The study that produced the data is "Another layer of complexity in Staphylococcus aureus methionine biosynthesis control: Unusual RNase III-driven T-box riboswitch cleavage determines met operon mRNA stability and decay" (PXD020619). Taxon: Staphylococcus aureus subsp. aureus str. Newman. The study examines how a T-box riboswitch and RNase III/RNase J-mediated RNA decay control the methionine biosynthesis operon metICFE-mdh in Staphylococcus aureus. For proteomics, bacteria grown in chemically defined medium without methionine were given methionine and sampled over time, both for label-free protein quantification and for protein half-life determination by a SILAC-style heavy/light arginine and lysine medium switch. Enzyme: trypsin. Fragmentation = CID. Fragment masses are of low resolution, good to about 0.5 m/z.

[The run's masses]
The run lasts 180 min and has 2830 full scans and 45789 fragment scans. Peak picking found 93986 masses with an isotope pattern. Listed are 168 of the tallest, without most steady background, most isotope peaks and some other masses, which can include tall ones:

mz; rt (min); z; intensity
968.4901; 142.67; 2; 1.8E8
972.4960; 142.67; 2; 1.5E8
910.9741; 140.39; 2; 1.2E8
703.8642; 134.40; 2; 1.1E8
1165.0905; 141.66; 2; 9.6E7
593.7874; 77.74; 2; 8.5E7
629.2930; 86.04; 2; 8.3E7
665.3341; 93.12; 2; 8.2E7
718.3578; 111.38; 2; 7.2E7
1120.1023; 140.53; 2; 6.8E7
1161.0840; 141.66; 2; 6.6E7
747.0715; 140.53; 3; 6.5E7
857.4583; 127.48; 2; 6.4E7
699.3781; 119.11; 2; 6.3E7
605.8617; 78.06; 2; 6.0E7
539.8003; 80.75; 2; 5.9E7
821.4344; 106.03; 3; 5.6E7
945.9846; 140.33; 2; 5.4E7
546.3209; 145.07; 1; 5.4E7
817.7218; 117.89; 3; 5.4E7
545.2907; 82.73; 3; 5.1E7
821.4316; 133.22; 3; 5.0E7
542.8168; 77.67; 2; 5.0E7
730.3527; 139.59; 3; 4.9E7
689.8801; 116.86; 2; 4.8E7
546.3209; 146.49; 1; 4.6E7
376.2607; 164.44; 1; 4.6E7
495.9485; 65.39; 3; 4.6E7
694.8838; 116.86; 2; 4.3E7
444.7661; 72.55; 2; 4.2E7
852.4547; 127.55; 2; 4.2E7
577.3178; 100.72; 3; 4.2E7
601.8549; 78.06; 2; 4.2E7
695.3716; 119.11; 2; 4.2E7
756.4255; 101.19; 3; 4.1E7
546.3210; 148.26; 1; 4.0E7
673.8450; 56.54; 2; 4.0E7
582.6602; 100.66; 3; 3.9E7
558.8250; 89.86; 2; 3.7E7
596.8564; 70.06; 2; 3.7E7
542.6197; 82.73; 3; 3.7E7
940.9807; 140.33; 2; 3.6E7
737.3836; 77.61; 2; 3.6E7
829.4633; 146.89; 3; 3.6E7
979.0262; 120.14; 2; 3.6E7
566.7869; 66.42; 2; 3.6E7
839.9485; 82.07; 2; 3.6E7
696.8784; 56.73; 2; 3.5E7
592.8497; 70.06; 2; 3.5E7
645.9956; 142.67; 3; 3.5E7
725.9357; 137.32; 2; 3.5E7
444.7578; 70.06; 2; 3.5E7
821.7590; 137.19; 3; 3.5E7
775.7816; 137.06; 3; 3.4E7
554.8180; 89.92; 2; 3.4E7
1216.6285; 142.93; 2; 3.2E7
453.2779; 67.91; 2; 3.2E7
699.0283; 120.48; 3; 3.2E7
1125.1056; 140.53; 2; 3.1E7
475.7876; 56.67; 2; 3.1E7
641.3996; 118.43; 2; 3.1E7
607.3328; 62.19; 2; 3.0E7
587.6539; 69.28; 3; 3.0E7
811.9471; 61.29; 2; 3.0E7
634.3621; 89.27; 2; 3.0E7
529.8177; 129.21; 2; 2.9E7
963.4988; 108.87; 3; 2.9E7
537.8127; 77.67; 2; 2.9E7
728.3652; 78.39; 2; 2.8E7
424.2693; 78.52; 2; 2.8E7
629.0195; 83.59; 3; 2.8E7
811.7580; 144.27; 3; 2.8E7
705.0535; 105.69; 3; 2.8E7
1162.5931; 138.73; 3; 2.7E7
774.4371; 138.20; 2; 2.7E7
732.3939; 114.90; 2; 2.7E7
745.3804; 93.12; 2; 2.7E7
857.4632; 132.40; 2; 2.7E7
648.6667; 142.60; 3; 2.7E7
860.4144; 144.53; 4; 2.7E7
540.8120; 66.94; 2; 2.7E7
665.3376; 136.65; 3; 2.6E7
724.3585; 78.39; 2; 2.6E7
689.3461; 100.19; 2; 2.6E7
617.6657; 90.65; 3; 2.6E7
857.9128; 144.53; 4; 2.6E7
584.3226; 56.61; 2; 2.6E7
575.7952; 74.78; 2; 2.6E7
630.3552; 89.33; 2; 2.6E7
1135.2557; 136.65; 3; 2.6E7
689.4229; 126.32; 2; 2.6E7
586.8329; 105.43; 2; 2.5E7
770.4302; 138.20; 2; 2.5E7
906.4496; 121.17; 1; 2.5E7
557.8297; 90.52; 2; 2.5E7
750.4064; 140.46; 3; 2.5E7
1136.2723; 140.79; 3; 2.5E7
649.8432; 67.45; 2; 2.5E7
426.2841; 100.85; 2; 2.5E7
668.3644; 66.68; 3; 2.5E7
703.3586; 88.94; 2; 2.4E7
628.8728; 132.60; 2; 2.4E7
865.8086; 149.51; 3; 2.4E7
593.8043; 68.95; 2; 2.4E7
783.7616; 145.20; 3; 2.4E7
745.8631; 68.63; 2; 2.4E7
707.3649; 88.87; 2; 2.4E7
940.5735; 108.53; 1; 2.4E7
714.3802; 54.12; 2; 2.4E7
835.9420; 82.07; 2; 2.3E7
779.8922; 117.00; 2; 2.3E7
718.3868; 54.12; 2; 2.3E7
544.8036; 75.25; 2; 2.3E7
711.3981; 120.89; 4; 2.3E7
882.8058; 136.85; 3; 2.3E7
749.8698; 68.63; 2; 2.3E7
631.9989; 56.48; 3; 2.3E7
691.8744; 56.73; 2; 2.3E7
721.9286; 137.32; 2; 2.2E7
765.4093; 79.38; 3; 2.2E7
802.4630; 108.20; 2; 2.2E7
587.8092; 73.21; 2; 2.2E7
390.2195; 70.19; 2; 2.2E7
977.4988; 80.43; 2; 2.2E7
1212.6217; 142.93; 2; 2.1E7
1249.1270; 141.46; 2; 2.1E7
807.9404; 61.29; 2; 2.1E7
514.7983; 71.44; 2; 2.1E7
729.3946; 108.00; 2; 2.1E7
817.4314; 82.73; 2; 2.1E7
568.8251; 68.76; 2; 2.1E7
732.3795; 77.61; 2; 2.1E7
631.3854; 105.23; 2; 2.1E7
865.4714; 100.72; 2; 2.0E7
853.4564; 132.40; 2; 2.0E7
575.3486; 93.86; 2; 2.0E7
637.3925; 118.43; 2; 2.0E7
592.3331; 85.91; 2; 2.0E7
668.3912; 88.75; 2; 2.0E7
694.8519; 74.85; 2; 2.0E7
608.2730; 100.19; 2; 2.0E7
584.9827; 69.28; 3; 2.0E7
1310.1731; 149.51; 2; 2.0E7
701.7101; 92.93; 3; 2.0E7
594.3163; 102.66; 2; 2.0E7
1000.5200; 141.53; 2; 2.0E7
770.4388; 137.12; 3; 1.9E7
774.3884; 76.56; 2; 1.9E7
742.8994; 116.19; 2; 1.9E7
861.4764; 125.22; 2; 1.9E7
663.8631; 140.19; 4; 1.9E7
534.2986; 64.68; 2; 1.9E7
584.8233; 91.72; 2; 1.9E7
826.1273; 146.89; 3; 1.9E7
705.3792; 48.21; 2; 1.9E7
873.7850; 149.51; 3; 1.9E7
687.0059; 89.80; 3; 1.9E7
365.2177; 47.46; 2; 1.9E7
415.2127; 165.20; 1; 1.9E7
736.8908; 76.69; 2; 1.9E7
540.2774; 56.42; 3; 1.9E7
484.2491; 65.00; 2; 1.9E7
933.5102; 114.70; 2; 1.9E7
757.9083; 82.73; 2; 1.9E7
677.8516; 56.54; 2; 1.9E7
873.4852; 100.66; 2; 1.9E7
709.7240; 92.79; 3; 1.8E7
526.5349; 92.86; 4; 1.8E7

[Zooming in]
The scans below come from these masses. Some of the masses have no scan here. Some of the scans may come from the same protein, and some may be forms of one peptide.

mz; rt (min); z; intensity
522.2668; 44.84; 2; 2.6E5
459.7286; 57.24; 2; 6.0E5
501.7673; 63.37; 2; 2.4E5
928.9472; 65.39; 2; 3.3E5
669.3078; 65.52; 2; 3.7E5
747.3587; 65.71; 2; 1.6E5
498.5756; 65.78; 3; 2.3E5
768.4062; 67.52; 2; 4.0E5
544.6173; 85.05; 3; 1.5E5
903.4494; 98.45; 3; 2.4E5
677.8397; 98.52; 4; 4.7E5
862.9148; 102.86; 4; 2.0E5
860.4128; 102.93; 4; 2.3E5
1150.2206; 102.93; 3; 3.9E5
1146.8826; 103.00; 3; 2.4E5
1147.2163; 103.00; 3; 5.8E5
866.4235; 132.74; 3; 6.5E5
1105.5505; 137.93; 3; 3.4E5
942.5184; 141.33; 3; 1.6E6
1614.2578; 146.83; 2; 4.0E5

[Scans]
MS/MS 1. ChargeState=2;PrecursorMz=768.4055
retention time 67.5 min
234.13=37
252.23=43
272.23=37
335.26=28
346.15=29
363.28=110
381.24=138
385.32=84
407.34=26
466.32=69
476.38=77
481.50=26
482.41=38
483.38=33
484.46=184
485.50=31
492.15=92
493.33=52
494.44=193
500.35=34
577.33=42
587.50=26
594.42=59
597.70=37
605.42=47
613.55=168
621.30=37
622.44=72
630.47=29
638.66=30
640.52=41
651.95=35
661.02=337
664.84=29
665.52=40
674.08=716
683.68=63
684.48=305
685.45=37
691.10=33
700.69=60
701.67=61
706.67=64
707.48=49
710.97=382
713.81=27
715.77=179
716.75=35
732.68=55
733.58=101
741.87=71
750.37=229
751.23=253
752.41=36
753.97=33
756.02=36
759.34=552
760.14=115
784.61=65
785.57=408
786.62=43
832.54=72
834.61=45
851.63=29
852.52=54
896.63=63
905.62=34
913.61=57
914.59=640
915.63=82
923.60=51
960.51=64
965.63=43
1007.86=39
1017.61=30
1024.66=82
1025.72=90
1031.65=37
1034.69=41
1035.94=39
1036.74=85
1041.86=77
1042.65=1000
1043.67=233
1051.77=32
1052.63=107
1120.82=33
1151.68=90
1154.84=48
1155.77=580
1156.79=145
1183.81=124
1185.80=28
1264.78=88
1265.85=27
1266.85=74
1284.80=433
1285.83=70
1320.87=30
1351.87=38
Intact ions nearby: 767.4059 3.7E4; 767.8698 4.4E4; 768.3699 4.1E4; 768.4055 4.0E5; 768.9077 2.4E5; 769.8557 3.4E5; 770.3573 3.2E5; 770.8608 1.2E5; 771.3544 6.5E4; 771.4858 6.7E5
Putative peptide: DK[+8.0142]EIQETAEVLSR[+10.0083] - near certain
From: ATP-dependent Clp protease ATP-binding subunit ClpL (clpL, Q99R88)
Peak annotations: 272.23 (y2) | 385.32 (y3) | 484.46 (y4) | 613.55 (y5) | 684.48 (y6) | 785.57 (y7) | 914.59 (y8) | 1042.65 (y9) | 1155.77 (y10) | 1284.80 (y11) | 710.97 (y12²⁺) | 252.23 (b2) | 381.24 (b3) | 494.44 (b4) | 622.44 (b5) | 852.52 (b7) | 923.60 (b8) | 1052.63 (b9) | 1151.68 (b10) | 1264.78 (b11) | 1351.87 (b12) | 896.63 (y8-H2O) | 1025.72 (y9-NH3) | 1266.85 (y11-H2O) | 363.28 (b3-H2O) | 476.38 (b4-H2O) | 605.42 (b5-NH3) | 733.58 (b6-H2O) | 834.61 (b7-H2O) | 905.62 (b8-H2O) | 1034.69 (b9-H2O) | 594.42 (a5) | 1024.66 (y9-H2O or a9) | 759.34 (parent-H2O²⁺) | 485.50 (y4 M+1) | 685.45 (y6 M+1) | 786.62 (y7 M+1) | 915.63 (y8 M+1) | 1043.67 (y9 M+1) | 1156.79 (y10 M+1) | 1265.85 (b11 M+1) | 1285.83 (y11 M+1)

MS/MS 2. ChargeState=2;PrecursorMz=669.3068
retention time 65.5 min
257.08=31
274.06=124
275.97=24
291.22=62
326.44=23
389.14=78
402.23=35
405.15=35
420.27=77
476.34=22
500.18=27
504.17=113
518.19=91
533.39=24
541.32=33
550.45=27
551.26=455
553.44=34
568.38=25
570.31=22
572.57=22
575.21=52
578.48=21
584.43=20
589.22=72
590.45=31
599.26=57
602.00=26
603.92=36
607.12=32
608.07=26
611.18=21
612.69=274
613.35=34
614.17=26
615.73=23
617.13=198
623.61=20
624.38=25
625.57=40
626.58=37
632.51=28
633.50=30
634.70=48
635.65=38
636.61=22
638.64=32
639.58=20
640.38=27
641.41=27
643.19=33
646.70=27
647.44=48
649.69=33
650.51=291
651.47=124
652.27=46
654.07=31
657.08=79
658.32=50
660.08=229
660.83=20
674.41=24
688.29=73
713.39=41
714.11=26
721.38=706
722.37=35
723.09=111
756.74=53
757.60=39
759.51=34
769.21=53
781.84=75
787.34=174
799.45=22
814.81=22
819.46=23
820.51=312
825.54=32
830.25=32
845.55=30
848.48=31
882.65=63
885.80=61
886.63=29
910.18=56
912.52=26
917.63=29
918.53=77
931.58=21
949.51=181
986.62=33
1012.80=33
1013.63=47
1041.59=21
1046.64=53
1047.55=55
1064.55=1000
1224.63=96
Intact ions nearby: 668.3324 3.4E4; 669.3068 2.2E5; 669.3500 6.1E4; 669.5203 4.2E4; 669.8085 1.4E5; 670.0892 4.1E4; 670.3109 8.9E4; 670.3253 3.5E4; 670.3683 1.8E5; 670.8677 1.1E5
Putative peptide: IC[+57.0215]DEVAVMESGK - near certain
From: ABC transporter ATP-binding protein (NWMN_0780, A0A0H3K7P8)
Peak annotations: 291.22 (y3) | 420.27 (y4) | 551.26 (y5) | 650.51 (y6) | 721.38 (y7) | 820.51 (y8) | 949.51 (y9) | 1064.55 (y10) | 1224.63 (y11) | 612.69 (y11²⁺) | 274.06 (b2) | 389.14 (b3) | 518.19 (b4) | 617.13 (b5) | 688.29 (b6) | 787.34 (b7) | 918.53 (b8) | 931.58 (y9-H2O) | 500.18 (b4-H2O) | 599.26 (b5-H2O) | 660.08 (parent-H2O²⁺) | 651.47 (y6 M+1) | 722.37 (y7 M+1)

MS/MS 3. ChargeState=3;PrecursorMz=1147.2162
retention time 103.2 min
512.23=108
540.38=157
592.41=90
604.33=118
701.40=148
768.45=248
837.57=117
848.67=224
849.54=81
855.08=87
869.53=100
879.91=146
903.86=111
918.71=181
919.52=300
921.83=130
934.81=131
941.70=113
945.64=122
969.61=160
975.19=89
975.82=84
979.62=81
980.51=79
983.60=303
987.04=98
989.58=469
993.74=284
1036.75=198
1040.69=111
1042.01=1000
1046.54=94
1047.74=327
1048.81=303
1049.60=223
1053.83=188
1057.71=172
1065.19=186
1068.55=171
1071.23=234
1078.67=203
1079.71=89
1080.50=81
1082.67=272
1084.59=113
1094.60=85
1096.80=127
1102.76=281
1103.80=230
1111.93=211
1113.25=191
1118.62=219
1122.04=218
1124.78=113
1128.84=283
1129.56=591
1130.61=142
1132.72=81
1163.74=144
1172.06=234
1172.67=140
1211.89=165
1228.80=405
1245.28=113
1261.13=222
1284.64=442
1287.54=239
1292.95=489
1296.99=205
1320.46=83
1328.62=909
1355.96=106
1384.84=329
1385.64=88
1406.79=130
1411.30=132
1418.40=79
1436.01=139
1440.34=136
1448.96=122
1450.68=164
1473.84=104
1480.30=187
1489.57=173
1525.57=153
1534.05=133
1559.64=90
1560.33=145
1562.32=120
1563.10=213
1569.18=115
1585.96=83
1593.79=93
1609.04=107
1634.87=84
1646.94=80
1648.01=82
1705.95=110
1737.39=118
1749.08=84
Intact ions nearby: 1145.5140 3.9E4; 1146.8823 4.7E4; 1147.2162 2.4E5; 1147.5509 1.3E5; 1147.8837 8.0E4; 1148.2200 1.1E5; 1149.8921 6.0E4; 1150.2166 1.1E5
Putative peptide: EVSPEELAQLTQQGGN[+0.9840]HSAEQSAQAFQQAAQR - long shot; EVSPEELAQLTQQGGNHSAEQSAQAFQQAAQR via the M+1 peak - long shot; EVSPEELAQLTQQGGNHSAEQ[+0.9840]SAQAFQQAAQR - long shot
From: a variant or close relative of ATP-dependent Clp protease ATP-binding subunit ClpL (clpL, Q99R88), if the peptide is right
Peak annotations (best match): 701.40 (y6) | 848.67 (y7) | 919.52 (y8) | 1047.74 (y9) | 1118.62 (y10) | 1122.04 (y21²⁺) | 1172.67 (y22²⁺) | 1292.95 (y24²⁺) | 1328.62 (y25²⁺) | 1563.10 (y29²⁺) | 983.60 (b9) | 1096.80 (b10) | 989.58 (b19²⁺) | 1261.13 (b24²⁺) | 1296.99 (b25²⁺) | 837.57 (b8-H2O) | 1078.67 (b10-H2O) | 1534.05 (b29²⁺ or y14) | 849.54 (y7 M+1) | 1079.71 (b10-H2O M+1)

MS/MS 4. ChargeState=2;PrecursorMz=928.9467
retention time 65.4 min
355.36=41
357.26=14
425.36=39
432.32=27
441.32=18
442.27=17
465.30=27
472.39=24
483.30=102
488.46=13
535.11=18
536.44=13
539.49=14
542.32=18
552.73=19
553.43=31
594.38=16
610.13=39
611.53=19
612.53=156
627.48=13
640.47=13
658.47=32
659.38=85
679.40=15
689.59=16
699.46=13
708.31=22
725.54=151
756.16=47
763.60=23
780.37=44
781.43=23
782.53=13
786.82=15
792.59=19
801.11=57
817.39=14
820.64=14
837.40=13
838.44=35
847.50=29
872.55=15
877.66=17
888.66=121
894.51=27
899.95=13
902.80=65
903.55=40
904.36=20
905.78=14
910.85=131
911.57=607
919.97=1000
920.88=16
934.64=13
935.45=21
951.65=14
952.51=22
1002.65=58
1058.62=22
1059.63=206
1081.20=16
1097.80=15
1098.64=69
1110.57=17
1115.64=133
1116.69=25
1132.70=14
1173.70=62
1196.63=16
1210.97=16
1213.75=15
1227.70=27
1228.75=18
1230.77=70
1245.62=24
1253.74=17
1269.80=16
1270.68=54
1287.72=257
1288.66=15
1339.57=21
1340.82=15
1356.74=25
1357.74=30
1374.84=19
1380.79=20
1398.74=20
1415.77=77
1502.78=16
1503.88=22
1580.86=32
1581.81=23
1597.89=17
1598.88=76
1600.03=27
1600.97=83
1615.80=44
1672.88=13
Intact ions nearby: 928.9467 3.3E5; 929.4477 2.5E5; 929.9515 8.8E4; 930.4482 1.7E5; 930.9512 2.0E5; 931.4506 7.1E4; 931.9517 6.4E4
Putative peptide: QQGQQGGNGNYLEQIGR[+10.0083] - near certain
From: ATP-dependent Clp protease ATP-binding subunit ClpL (clpL, Q99R88)
Peak annotations: 355.36 (y3) | 483.30 (y4) | 612.53 (y5) | 725.54 (y6) | 888.66 (y7) | 1002.65 (y8) | 1059.63 (y9) | 1173.70 (y10) | 1230.77 (y11) | 1287.72 (y12) | 1415.77 (y13) | 1600.97 (y15) | 801.11 (y15²⁺) | 1245.62 (b12) | 1615.80 (b15) | 465.30 (y4-H2O) | 1270.68 (y12-NH3) | 1398.74 (y13-NH3) | 425.36 (b4-NH3) | 553.43 (b5-NH3) | 780.37 (b8-H2O) | 838.44 (b9-NH3) | 952.51 (b10-NH3) | 1115.64 (b11-NH3) | 1227.70 (b12-H2O) | 1356.74 (b13-H2O) | 1357.74 (b13-NH3) | 1598.88 (b15-NH3) | 919.97 (parent-H2O²⁺) | 1116.69 (b11-NH3 M+1) | 1228.75 (b12-H2O M+1) | 1288.66 (y12 M+1) | 1600.03 (b15-NH3 M+1)

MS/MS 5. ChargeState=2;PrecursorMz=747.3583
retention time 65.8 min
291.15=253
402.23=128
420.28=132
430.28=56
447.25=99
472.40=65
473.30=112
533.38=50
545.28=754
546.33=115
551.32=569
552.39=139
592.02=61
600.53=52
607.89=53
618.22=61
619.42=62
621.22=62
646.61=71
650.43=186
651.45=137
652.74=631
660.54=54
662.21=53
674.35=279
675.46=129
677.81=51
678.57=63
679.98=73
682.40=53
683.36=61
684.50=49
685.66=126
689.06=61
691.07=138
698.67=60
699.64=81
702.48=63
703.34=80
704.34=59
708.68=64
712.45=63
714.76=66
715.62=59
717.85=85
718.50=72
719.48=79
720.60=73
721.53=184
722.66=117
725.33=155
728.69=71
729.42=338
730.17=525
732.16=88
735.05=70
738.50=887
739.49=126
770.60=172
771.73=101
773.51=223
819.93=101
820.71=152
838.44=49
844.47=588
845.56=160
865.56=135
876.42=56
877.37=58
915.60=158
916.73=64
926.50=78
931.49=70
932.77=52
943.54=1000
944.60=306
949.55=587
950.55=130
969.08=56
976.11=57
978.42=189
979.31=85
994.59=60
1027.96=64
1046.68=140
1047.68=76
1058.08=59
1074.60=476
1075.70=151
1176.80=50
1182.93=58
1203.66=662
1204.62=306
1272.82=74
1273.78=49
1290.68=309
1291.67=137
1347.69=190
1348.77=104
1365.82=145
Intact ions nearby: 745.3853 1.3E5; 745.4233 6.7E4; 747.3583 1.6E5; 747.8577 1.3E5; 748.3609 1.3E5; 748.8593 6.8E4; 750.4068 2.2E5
Relative to scan 2, the neutral mass is about 156.10 Da heavier. Recurring here: that scan's y3, y4, y5, y6, y7 and y9. Shifted by that mass: that scan's b2 to 430.28 (b3 here), b3 to 545.28 (b4 here), b4 to 674.35 (b5 here), b5 to 773.51 (b6 here), b6 to 844.47 (b7 here).
Putative peptide: RIC[+57.0215]DEVAVMESGK - near certain
From: ABC transporter ATP-binding protein (NWMN_0780, A0A0H3K7P8)
Peak annotations: 291.15 (y3) | 420.28 (y4) | 551.32 (y5) | 650.43 (y6) | 721.53 (y7) | 949.55 (y9) | 430.28 (b3) | 545.28 (b4) | 674.35 (b5) | 773.51 (b6) | 844.47 (b7) | 943.54 (b8) | 1074.60 (b9) | 1203.66 (b10) | 1290.68 (b11) | 1347.69 (b12) | 931.49 (y9-H2O) | 926.50 (b8-NH3) | 402.23 (a3 or y4-H2O) | 738.50 (parent-H2O²⁺) | 546.33 (b4 M+1) | 552.39 (y5 M+1) | 675.46 (b5 M+1) | 845.56 (b7 M+1) | 944.60 (b8 M+1) | 950.55 (y9 M+1) | 1075.70 (b9 M+1) | 1204.62 (b10 M+1) | 1291.67 (b11 M+1) | 1348.77 (b12 M+1)

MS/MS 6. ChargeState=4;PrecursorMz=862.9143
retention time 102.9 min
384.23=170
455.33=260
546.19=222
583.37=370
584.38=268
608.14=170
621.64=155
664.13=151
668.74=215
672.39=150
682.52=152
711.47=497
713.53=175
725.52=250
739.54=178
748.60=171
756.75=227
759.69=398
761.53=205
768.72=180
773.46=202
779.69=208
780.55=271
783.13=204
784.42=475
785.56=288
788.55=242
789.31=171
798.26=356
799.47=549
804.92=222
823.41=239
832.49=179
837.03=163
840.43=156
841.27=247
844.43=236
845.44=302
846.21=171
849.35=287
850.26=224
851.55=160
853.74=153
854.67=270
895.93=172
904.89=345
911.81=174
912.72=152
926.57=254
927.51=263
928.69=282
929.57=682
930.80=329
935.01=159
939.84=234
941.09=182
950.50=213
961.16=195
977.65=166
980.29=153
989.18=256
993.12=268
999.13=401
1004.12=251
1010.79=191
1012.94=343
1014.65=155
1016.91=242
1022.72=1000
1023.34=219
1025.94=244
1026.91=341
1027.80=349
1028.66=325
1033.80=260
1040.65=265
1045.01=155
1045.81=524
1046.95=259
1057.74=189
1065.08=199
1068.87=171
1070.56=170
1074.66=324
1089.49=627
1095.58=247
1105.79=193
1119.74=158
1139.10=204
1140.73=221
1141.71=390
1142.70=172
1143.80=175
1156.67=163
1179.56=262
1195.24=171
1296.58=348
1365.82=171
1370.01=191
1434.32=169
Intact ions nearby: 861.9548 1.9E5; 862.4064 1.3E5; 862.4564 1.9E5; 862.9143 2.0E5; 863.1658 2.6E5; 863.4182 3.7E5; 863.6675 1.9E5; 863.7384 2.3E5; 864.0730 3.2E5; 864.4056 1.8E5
Putative peptide: EVSPEELAQLTQQGGNHSAEQSAQAFQQAAQR[+10.0083] - near certain
From: a variant or close relative of ATP-dependent Clp protease ATP-binding subunit ClpL (clpL, Q99R88)
Peak annotations: 384.23 (y3) | 455.33 (y4) | 583.37 (y5) | 711.47 (y6) | 929.57 (y8) | 1057.74 (y9) | 1012.94 (y28³⁺) | 1074.66 (y30³⁺) | 784.42 (b7) | 989.18 (b19²⁺) | 1296.58 (b25²⁺) | 1370.01 (b26²⁺) | 785.56 (b7 M+1)

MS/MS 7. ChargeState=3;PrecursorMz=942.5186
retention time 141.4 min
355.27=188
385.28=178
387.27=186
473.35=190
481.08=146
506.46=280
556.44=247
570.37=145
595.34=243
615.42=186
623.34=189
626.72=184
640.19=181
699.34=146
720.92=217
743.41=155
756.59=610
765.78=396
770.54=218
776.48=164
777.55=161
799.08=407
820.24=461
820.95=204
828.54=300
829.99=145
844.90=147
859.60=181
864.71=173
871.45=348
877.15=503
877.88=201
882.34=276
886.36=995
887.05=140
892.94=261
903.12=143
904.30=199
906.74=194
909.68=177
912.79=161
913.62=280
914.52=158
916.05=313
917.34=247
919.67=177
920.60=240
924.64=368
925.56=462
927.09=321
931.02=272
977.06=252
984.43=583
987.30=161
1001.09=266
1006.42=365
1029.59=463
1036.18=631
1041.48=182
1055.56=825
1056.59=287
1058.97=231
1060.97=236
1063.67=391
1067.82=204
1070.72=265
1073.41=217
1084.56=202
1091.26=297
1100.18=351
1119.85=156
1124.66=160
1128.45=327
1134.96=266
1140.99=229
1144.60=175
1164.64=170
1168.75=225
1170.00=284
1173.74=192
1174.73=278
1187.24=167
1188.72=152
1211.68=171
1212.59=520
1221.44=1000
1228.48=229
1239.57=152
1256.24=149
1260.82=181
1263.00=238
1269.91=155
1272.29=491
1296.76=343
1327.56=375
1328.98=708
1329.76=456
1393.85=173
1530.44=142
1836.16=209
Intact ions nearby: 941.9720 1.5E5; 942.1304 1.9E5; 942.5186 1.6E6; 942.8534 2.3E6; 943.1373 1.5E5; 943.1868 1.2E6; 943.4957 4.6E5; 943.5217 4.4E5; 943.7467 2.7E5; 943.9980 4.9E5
Putative peptide: GLNIELK[+8.0142]PLELTEAQLAEVEELTEK[+8.0142] - near certain
From: Octanoyltransferase LipM (lipM, A0A0H3K8B7)
Peak annotations: 385.28 (y3) | 756.59 (y6) | 984.43 (y8) | 1055.56 (y9) | 1168.75 (y10) | 1296.76 (y11) | 920.60 (y16²⁺) | 776.48 (b7) | 765.78 (b14²⁺) | 886.36 (b16²⁺) | 1100.18 (b20²⁺) | 1164.64 (b21²⁺) | 1221.44 (b22²⁺) | 623.34 (b6-NH3) | 1211.68 (b11-NH3) | 877.15 (b16-H2O²⁺) | 912.79 (b17-H2O²⁺) | 1091.26 (b20-H2O²⁺) | 977.06 (y17²⁺ or b18-H2O²⁺) | 1056.59 (y9 M+1)

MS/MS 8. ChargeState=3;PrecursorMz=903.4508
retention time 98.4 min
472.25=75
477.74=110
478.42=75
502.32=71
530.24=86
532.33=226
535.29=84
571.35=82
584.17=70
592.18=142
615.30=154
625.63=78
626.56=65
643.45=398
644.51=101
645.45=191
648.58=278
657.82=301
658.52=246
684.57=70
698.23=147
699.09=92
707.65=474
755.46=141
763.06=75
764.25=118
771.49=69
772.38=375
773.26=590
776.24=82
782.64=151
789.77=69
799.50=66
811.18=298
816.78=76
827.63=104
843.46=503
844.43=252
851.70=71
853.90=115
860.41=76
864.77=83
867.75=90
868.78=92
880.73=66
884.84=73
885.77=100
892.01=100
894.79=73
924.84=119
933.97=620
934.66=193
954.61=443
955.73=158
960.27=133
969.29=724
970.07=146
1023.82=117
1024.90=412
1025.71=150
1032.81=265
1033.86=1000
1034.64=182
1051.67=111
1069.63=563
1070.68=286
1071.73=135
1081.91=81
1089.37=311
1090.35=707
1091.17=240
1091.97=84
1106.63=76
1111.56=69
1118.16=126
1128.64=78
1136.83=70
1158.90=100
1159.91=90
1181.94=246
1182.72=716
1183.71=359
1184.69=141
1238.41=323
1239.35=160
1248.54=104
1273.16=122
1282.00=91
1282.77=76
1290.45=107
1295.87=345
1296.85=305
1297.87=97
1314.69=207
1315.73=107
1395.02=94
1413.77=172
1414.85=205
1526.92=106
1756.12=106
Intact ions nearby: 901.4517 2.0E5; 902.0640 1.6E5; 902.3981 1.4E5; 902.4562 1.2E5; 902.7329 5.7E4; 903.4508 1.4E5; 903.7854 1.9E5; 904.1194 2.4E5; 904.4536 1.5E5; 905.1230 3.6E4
Putative peptide: MFNHLEAPTSGEVIIDGDHIGQLSK - near certain
From: ABC transporter ATP-binding protein (NWMN_0780, A0A0H3K7P8)
Peak annotations: 532.33 (y5) | 645.45 (y6) | 782.64 (y7) | 954.61 (y9) | 1069.63 (y10) | 1182.72 (y11) | 1295.87 (y12) | 648.58 (y12²⁺) | 698.23 (y13²⁺) | 933.97 (y18²⁺) | 969.29 (y19²⁺) | 1033.86 (y20²⁺) | 1090.35 (y21²⁺) | 1158.90 (y22²⁺) | 530.24 (b4) | 643.45 (b5) | 772.38 (b6) | 843.46 (b7) | 1128.64 (b10) | 1314.69 (b12) | 657.82 (b12²⁺) | 1413.77 (b13) | 707.65 (b13²⁺) | 1526.92 (b14) | 764.25 (b14²⁺) | 1032.81 (b19²⁺) | 1089.37 (b20²⁺) | 1181.94 (b22²⁺) | 1238.41 (b23²⁺) | 1282.00 (b24²⁺) | 960.27 (y19-H2O²⁺) | 1111.56 (b10-NH3) | 502.32 (a4) | 644.51 (b5 M+1) | 844.43 (b7 M+1) | 955.73 (y9 M+1) | 1070.68 (y10 M+1) | 1183.71 (y11 M+1) | 1296.85 (y12 M+1) | 1315.73 (b12 M+1)

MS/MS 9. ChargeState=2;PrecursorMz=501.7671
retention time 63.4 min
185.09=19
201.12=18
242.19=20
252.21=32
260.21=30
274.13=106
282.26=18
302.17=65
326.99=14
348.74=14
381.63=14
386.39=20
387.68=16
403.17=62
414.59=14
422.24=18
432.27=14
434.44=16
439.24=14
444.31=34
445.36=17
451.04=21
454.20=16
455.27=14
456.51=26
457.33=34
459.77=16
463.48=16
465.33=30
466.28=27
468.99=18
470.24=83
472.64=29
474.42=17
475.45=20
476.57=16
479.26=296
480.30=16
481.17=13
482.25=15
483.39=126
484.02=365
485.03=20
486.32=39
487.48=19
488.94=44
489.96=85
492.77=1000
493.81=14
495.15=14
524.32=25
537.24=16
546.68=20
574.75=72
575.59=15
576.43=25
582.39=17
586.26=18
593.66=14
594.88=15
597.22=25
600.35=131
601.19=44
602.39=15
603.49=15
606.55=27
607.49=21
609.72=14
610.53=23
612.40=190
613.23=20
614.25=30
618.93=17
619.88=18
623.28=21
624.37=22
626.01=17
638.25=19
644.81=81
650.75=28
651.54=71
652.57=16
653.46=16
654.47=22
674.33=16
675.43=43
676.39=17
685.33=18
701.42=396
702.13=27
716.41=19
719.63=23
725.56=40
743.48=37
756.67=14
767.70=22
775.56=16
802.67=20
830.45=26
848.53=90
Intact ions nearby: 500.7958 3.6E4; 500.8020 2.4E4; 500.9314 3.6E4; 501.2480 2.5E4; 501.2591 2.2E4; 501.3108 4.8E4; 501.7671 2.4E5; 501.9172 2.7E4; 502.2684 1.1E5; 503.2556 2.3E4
Putative peptide: [+57.0215]-PFTPNEIK - very likely
From: Uncharacterized protein (NWMN_1102, A0A0H3KFX5)
Peak annotations: 260.21 (y2) | 252.21 (y4²⁺) | 600.35 (y5) | 701.42 (y6) | 848.53 (y7) | 302.17 (b2) | 403.17 (b3) | 614.25 (b5) | 743.48 (b6) | 242.19 (y2-H2O) | 486.32 (y4-NH3) | 830.45 (y7-H2O) | 597.22 (b5-NH3) | 274.13 (a2) | 492.77 (parent-H2O²⁺) | 601.19 (y5 M+1)

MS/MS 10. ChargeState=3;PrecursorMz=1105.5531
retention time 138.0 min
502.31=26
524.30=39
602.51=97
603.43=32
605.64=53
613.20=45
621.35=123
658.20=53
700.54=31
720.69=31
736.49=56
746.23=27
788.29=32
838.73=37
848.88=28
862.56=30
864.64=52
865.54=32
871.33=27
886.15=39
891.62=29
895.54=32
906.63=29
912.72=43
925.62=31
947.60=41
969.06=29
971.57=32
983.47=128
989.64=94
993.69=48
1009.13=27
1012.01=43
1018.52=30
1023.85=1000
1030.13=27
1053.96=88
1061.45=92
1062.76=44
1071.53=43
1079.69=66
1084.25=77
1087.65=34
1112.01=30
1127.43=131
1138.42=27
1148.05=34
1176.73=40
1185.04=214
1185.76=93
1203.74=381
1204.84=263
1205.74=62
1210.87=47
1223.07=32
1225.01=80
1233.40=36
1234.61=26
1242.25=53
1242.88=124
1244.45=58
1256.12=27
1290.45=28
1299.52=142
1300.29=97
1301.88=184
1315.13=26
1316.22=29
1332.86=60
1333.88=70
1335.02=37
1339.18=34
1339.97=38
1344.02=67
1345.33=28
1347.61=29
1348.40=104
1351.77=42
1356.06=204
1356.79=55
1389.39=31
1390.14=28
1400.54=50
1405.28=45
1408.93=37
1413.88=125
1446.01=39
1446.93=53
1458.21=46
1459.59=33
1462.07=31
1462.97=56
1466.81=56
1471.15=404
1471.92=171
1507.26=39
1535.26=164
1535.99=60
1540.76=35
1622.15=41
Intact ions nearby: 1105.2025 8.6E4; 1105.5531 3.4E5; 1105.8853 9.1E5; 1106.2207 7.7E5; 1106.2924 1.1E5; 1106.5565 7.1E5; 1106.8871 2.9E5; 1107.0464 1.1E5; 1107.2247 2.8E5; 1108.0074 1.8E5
Putative peptide: FVKDDLNDDFETSLTELEPLEKDAYIVR - near certain
From: ABC transporter ATP-binding protein (NWMN_0780, A0A0H3K7P8)
Peak annotations: 621.35 (y5) | 736.49 (y6) | 864.64 (y7) | 1203.74 (y10) | 602.51 (y10²⁺) | 1332.86 (y11) | 1053.96 (y18²⁺) | 1127.43 (y19²⁺) | 1185.04 (y20²⁺) | 1242.25 (y21²⁺) | 1299.52 (y22²⁺) | 1356.06 (y23²⁺) | 1471.15 (y25²⁺) | 1023.85 (y26³⁺) | 1185.76 (y10-H2O) | 865.54 (y7 M+1) | 1204.84 (y10 M+1)

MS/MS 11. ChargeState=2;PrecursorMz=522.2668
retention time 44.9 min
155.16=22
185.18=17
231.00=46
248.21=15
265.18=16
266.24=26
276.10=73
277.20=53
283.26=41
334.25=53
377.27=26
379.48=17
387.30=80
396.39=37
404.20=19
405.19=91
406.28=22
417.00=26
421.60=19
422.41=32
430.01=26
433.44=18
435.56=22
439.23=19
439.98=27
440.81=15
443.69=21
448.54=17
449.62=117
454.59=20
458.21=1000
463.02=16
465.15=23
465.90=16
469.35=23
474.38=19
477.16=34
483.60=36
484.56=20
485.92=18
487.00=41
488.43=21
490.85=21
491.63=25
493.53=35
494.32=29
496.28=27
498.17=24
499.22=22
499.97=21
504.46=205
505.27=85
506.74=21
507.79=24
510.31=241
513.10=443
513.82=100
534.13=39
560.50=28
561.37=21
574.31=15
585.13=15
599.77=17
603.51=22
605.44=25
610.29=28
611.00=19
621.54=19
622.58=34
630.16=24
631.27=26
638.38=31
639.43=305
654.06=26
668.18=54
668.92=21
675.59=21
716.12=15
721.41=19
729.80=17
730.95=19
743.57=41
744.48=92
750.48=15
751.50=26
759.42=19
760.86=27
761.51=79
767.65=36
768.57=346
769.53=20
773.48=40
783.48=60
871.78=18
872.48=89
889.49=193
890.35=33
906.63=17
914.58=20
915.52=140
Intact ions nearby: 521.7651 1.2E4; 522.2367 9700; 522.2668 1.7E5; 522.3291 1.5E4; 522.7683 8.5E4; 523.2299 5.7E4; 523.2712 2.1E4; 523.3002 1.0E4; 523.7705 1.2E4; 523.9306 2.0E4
Putative peptide: GAFEENIQK[+8.0142] - near certain
From: ATP-dependent Clp protease ATP-binding subunit ClpL (clpL, Q99R88)
Peak annotations: 155.16 (y1) | 283.26 (y2) | 396.39 (y3) | 510.31 (y4) | 639.43 (y5) | 768.57 (y6) | 915.52 (y7) | 458.21 (y7²⁺) | 276.10 (b3) | 405.19 (b4) | 761.51 (b7) | 889.49 (b8) | 266.24 (y2-NH3) | 387.30 (b4-H2O) | 631.27 (b6-NH3) | 744.48 (b7-NH3) | 872.48 (b8-NH3) | 513.10 (parent-H2O²⁺) | 406.28 (b4 M+1) | 769.53 (y6 M+1) | 890.35 (b8 M+1)

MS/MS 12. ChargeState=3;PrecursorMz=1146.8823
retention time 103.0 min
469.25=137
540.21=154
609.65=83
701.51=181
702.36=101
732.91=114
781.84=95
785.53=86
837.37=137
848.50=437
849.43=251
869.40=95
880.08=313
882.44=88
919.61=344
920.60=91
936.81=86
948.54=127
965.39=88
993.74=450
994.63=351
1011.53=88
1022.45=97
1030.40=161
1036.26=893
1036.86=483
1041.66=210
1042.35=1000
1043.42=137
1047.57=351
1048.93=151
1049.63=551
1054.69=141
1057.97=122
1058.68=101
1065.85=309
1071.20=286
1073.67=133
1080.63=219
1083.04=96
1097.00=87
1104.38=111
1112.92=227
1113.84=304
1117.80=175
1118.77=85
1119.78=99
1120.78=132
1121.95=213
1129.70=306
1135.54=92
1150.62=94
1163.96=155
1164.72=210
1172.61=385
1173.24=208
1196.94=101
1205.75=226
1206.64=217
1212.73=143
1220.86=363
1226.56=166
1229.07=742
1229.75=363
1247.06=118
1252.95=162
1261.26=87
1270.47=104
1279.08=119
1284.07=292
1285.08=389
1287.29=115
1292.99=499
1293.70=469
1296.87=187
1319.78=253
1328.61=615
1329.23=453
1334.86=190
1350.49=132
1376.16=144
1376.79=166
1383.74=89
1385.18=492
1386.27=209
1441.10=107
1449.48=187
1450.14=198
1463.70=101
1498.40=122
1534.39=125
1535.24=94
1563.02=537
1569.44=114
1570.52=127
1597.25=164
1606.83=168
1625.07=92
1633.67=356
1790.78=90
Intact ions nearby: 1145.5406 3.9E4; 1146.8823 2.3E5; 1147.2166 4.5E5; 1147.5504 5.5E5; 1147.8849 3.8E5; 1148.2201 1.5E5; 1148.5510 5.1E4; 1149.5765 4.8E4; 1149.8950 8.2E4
Against scan 6, this peptide measures about 10.00 Da lighter. Moved by the same mass, divided by the ion's charge: that scan's y6 to 701.51, y8 to 919.61, y9 to 1047.57, y30³⁺ to 1071.20.
Putative peptide: EVSPEELAQLTQQGGNHSAEQSAQAFQQAAQR - near certain
From: a variant or close relative of ATP-dependent Clp protease ATP-binding subunit ClpL (clpL, Q99R88)
Peak annotations: 701.51 (y6) | 848.50 (y7) | 919.61 (y8) | 1047.57 (y9) | 1205.75 (y11) | 936.81 (y17²⁺) | 993.74 (y19²⁺) | 1057.97 (y20²⁺) | 1121.95 (y21²⁺) | 1229.07 (y23²⁺) | 1292.99 (y24²⁺) | 1328.61 (y25²⁺) | 1385.18 (y26²⁺) | 1449.48 (y27²⁺) | 1071.20 (y30³⁺) | 1117.80 (b21²⁺) | 1196.94 (b23²⁺) | 837.37 (b8-H2O) | 1287.29 (b25-H2O²⁺) | 965.39 (y18²⁺ or b9-H2O) | 702.36 (y6 M+1) | 849.43 (y7 M+1) | 920.60 (y8 M+1) | 1206.64 (y11 M+1)

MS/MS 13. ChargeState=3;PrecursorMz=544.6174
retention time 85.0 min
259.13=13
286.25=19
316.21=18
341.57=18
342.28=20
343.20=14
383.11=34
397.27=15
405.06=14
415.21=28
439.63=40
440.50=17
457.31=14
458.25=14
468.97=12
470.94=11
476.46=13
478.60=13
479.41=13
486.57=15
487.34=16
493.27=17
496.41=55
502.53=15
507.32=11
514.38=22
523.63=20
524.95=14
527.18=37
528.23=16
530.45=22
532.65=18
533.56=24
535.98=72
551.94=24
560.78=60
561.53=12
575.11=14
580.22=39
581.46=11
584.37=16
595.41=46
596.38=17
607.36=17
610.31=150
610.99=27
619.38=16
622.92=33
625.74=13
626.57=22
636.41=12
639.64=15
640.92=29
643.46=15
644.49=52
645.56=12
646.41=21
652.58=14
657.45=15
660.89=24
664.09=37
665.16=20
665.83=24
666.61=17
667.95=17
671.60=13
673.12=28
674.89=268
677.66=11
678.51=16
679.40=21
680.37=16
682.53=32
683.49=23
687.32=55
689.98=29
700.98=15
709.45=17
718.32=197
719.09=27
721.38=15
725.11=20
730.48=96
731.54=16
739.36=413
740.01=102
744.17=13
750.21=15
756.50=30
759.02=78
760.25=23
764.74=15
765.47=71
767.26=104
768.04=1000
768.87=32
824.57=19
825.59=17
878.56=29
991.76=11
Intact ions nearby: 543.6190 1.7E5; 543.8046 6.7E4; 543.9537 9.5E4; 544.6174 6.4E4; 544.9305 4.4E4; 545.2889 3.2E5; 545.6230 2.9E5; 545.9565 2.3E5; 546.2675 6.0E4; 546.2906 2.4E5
Putative peptide: HVDIDVEDNELVVK[+8.0142] - long shot
From: ATP-dependent Clp protease ATP-binding subunit ClpL (clpL, Q99R88), if the peptide is right
Peak annotations: 595.41 (y5) | 580.22 (b5) | 679.40 (b6) | 739.36 (b13²⁺) | 730.48 (b13-H2O²⁺) | 596.38 (y5 M+1)

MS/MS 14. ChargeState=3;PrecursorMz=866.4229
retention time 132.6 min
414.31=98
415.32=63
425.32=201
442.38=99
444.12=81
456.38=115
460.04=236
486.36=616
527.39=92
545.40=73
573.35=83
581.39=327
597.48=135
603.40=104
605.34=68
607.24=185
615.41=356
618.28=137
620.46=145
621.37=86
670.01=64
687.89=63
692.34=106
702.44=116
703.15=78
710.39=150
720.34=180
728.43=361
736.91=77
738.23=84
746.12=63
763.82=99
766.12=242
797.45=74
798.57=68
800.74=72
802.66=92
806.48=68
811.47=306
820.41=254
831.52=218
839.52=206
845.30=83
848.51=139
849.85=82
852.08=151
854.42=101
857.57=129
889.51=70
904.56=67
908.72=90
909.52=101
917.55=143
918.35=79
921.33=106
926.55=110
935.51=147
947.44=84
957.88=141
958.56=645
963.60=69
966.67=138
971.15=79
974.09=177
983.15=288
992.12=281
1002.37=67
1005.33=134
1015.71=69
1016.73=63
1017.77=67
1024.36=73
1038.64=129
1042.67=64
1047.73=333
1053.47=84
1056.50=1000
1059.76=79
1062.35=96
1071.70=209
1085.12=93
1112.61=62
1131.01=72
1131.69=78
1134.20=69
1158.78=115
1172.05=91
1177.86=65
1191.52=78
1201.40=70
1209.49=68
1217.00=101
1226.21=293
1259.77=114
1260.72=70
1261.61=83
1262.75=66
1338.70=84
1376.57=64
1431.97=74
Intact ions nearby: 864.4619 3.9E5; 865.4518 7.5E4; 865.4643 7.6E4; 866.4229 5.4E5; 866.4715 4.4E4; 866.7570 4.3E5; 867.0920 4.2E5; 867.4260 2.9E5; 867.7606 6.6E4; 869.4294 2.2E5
Putative peptide: FVKDDLNDDFETSLTELEPLEK - near certain
From: ABC transporter ATP-binding protein (NWMN_0780, A0A0H3K7P8)
Peak annotations: 486.36 (y4) | 615.41 (y5) | 728.43 (y6) | 857.57 (y7) | 958.56 (y8) | 1071.70 (y9) | 1158.78 (y10) | 1259.77 (y11) | 605.34 (b5) | 947.44 (b8) | 1209.49 (b10) | 1338.70 (b11) | 670.01 (b11²⁺) | 720.34 (b12²⁺) | 763.82 (b13²⁺) | 820.41 (b14²⁺) | 935.51 (b16²⁺) | 992.12 (b17²⁺) | 1056.50 (b18²⁺) | 839.52 (y7-H2O) | 1191.52 (b10-H2O) | 926.55 (b16-H2O²⁺) | 983.15 (b17-H2O²⁺) | 1047.73 (b18-H2O²⁺) | 811.47 (b14-H2O²⁺ or y21-H2O³⁺) | 1260.72 (y11 M+1)

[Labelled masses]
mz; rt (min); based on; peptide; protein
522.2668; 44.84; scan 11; GAFEENIQK[+8.0142]; clpL
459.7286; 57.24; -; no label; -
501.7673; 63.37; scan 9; [+57.0215]-PFTPNEIK; Uncharacterized protein (A0A0H3KFX5)
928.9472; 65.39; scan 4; QQGQQGGNGNYLEQIGR[+10.0083]; clpL
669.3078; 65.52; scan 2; IC[+57.0215]DEVAVMESGK; ABC transporter ATP-binding protein (A0A0H3K7P8)
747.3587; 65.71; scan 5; RIC[+57.0215]DEVAVMESGK; ABC transporter ATP-binding protein (A0A0H3K7P8)
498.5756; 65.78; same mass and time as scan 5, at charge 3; RIC[+57.0215]DEVAVMESGK; ABC transporter ATP-binding protein (A0A0H3K7P8)
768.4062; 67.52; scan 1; DK[+8.0142]EIQETAEVLSR[+10.0083]; clpL
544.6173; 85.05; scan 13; HVDIDVEDNELVVK[+8.0142] (only a guess); clpL, if the peptide is right
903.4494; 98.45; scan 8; MFNHLEAPTSGEVIIDGDHIGQLSK; ABC transporter ATP-binding protein (A0A0H3K7P8)
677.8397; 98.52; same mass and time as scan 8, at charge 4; MFNHLEAPTSGEVIIDGDHIGQLSK; ABC transporter ATP-binding protein (A0A0H3K7P8)
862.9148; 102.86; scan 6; EVSPEELAQLTQQGGNHSAEQSAQAFQQAAQR[+10.0083]; a variant or close relative of clpL
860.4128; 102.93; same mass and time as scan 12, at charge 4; EVSPEELAQLTQQGGNHSAEQSAQAFQQAAQR; a variant or close relative of clpL
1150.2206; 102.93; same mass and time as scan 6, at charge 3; EVSPEELAQLTQQGGNHSAEQSAQAFQQAAQR[+10.0083]; a variant or close relative of clpL
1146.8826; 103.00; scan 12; EVSPEELAQLTQQGGNHSAEQSAQAFQQAAQR; a variant or close relative of clpL
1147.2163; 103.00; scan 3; EVSPEELAQLTQQGGN[+0.9840]HSAEQSAQAFQQAAQR (only a guess); a variant or close relative of clpL, if the peptide is right
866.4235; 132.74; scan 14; FVKDDLNDDFETSLTELEPLEK; ABC transporter ATP-binding protein (A0A0H3K7P8)
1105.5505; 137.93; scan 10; FVKDDLNDDFETSLTELEPLEKDAYIVR; ABC transporter ATP-binding protein (A0A0H3K7P8)
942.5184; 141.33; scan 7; GLNIELK[+8.0142]PLELTEAQLAEVEELTEK[+8.0142]; lipM
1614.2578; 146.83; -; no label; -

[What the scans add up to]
- Scans 1, 4, 6, 11 and 12: 4 peptides of ATP-dependent Clp protease ATP-binding subunit ClpL (clpL, Q99R88) or of its close relatives. Scans 3 and 13 may belong here too.
- Scans 2, 5, 8, 10 and 14: 5 peptides of ABC transporter ATP-binding protein (NWMN_0780, A0A0H3K7P8). These scans cover residues 50-74, 206-218 and 240-267 of its 341 residues.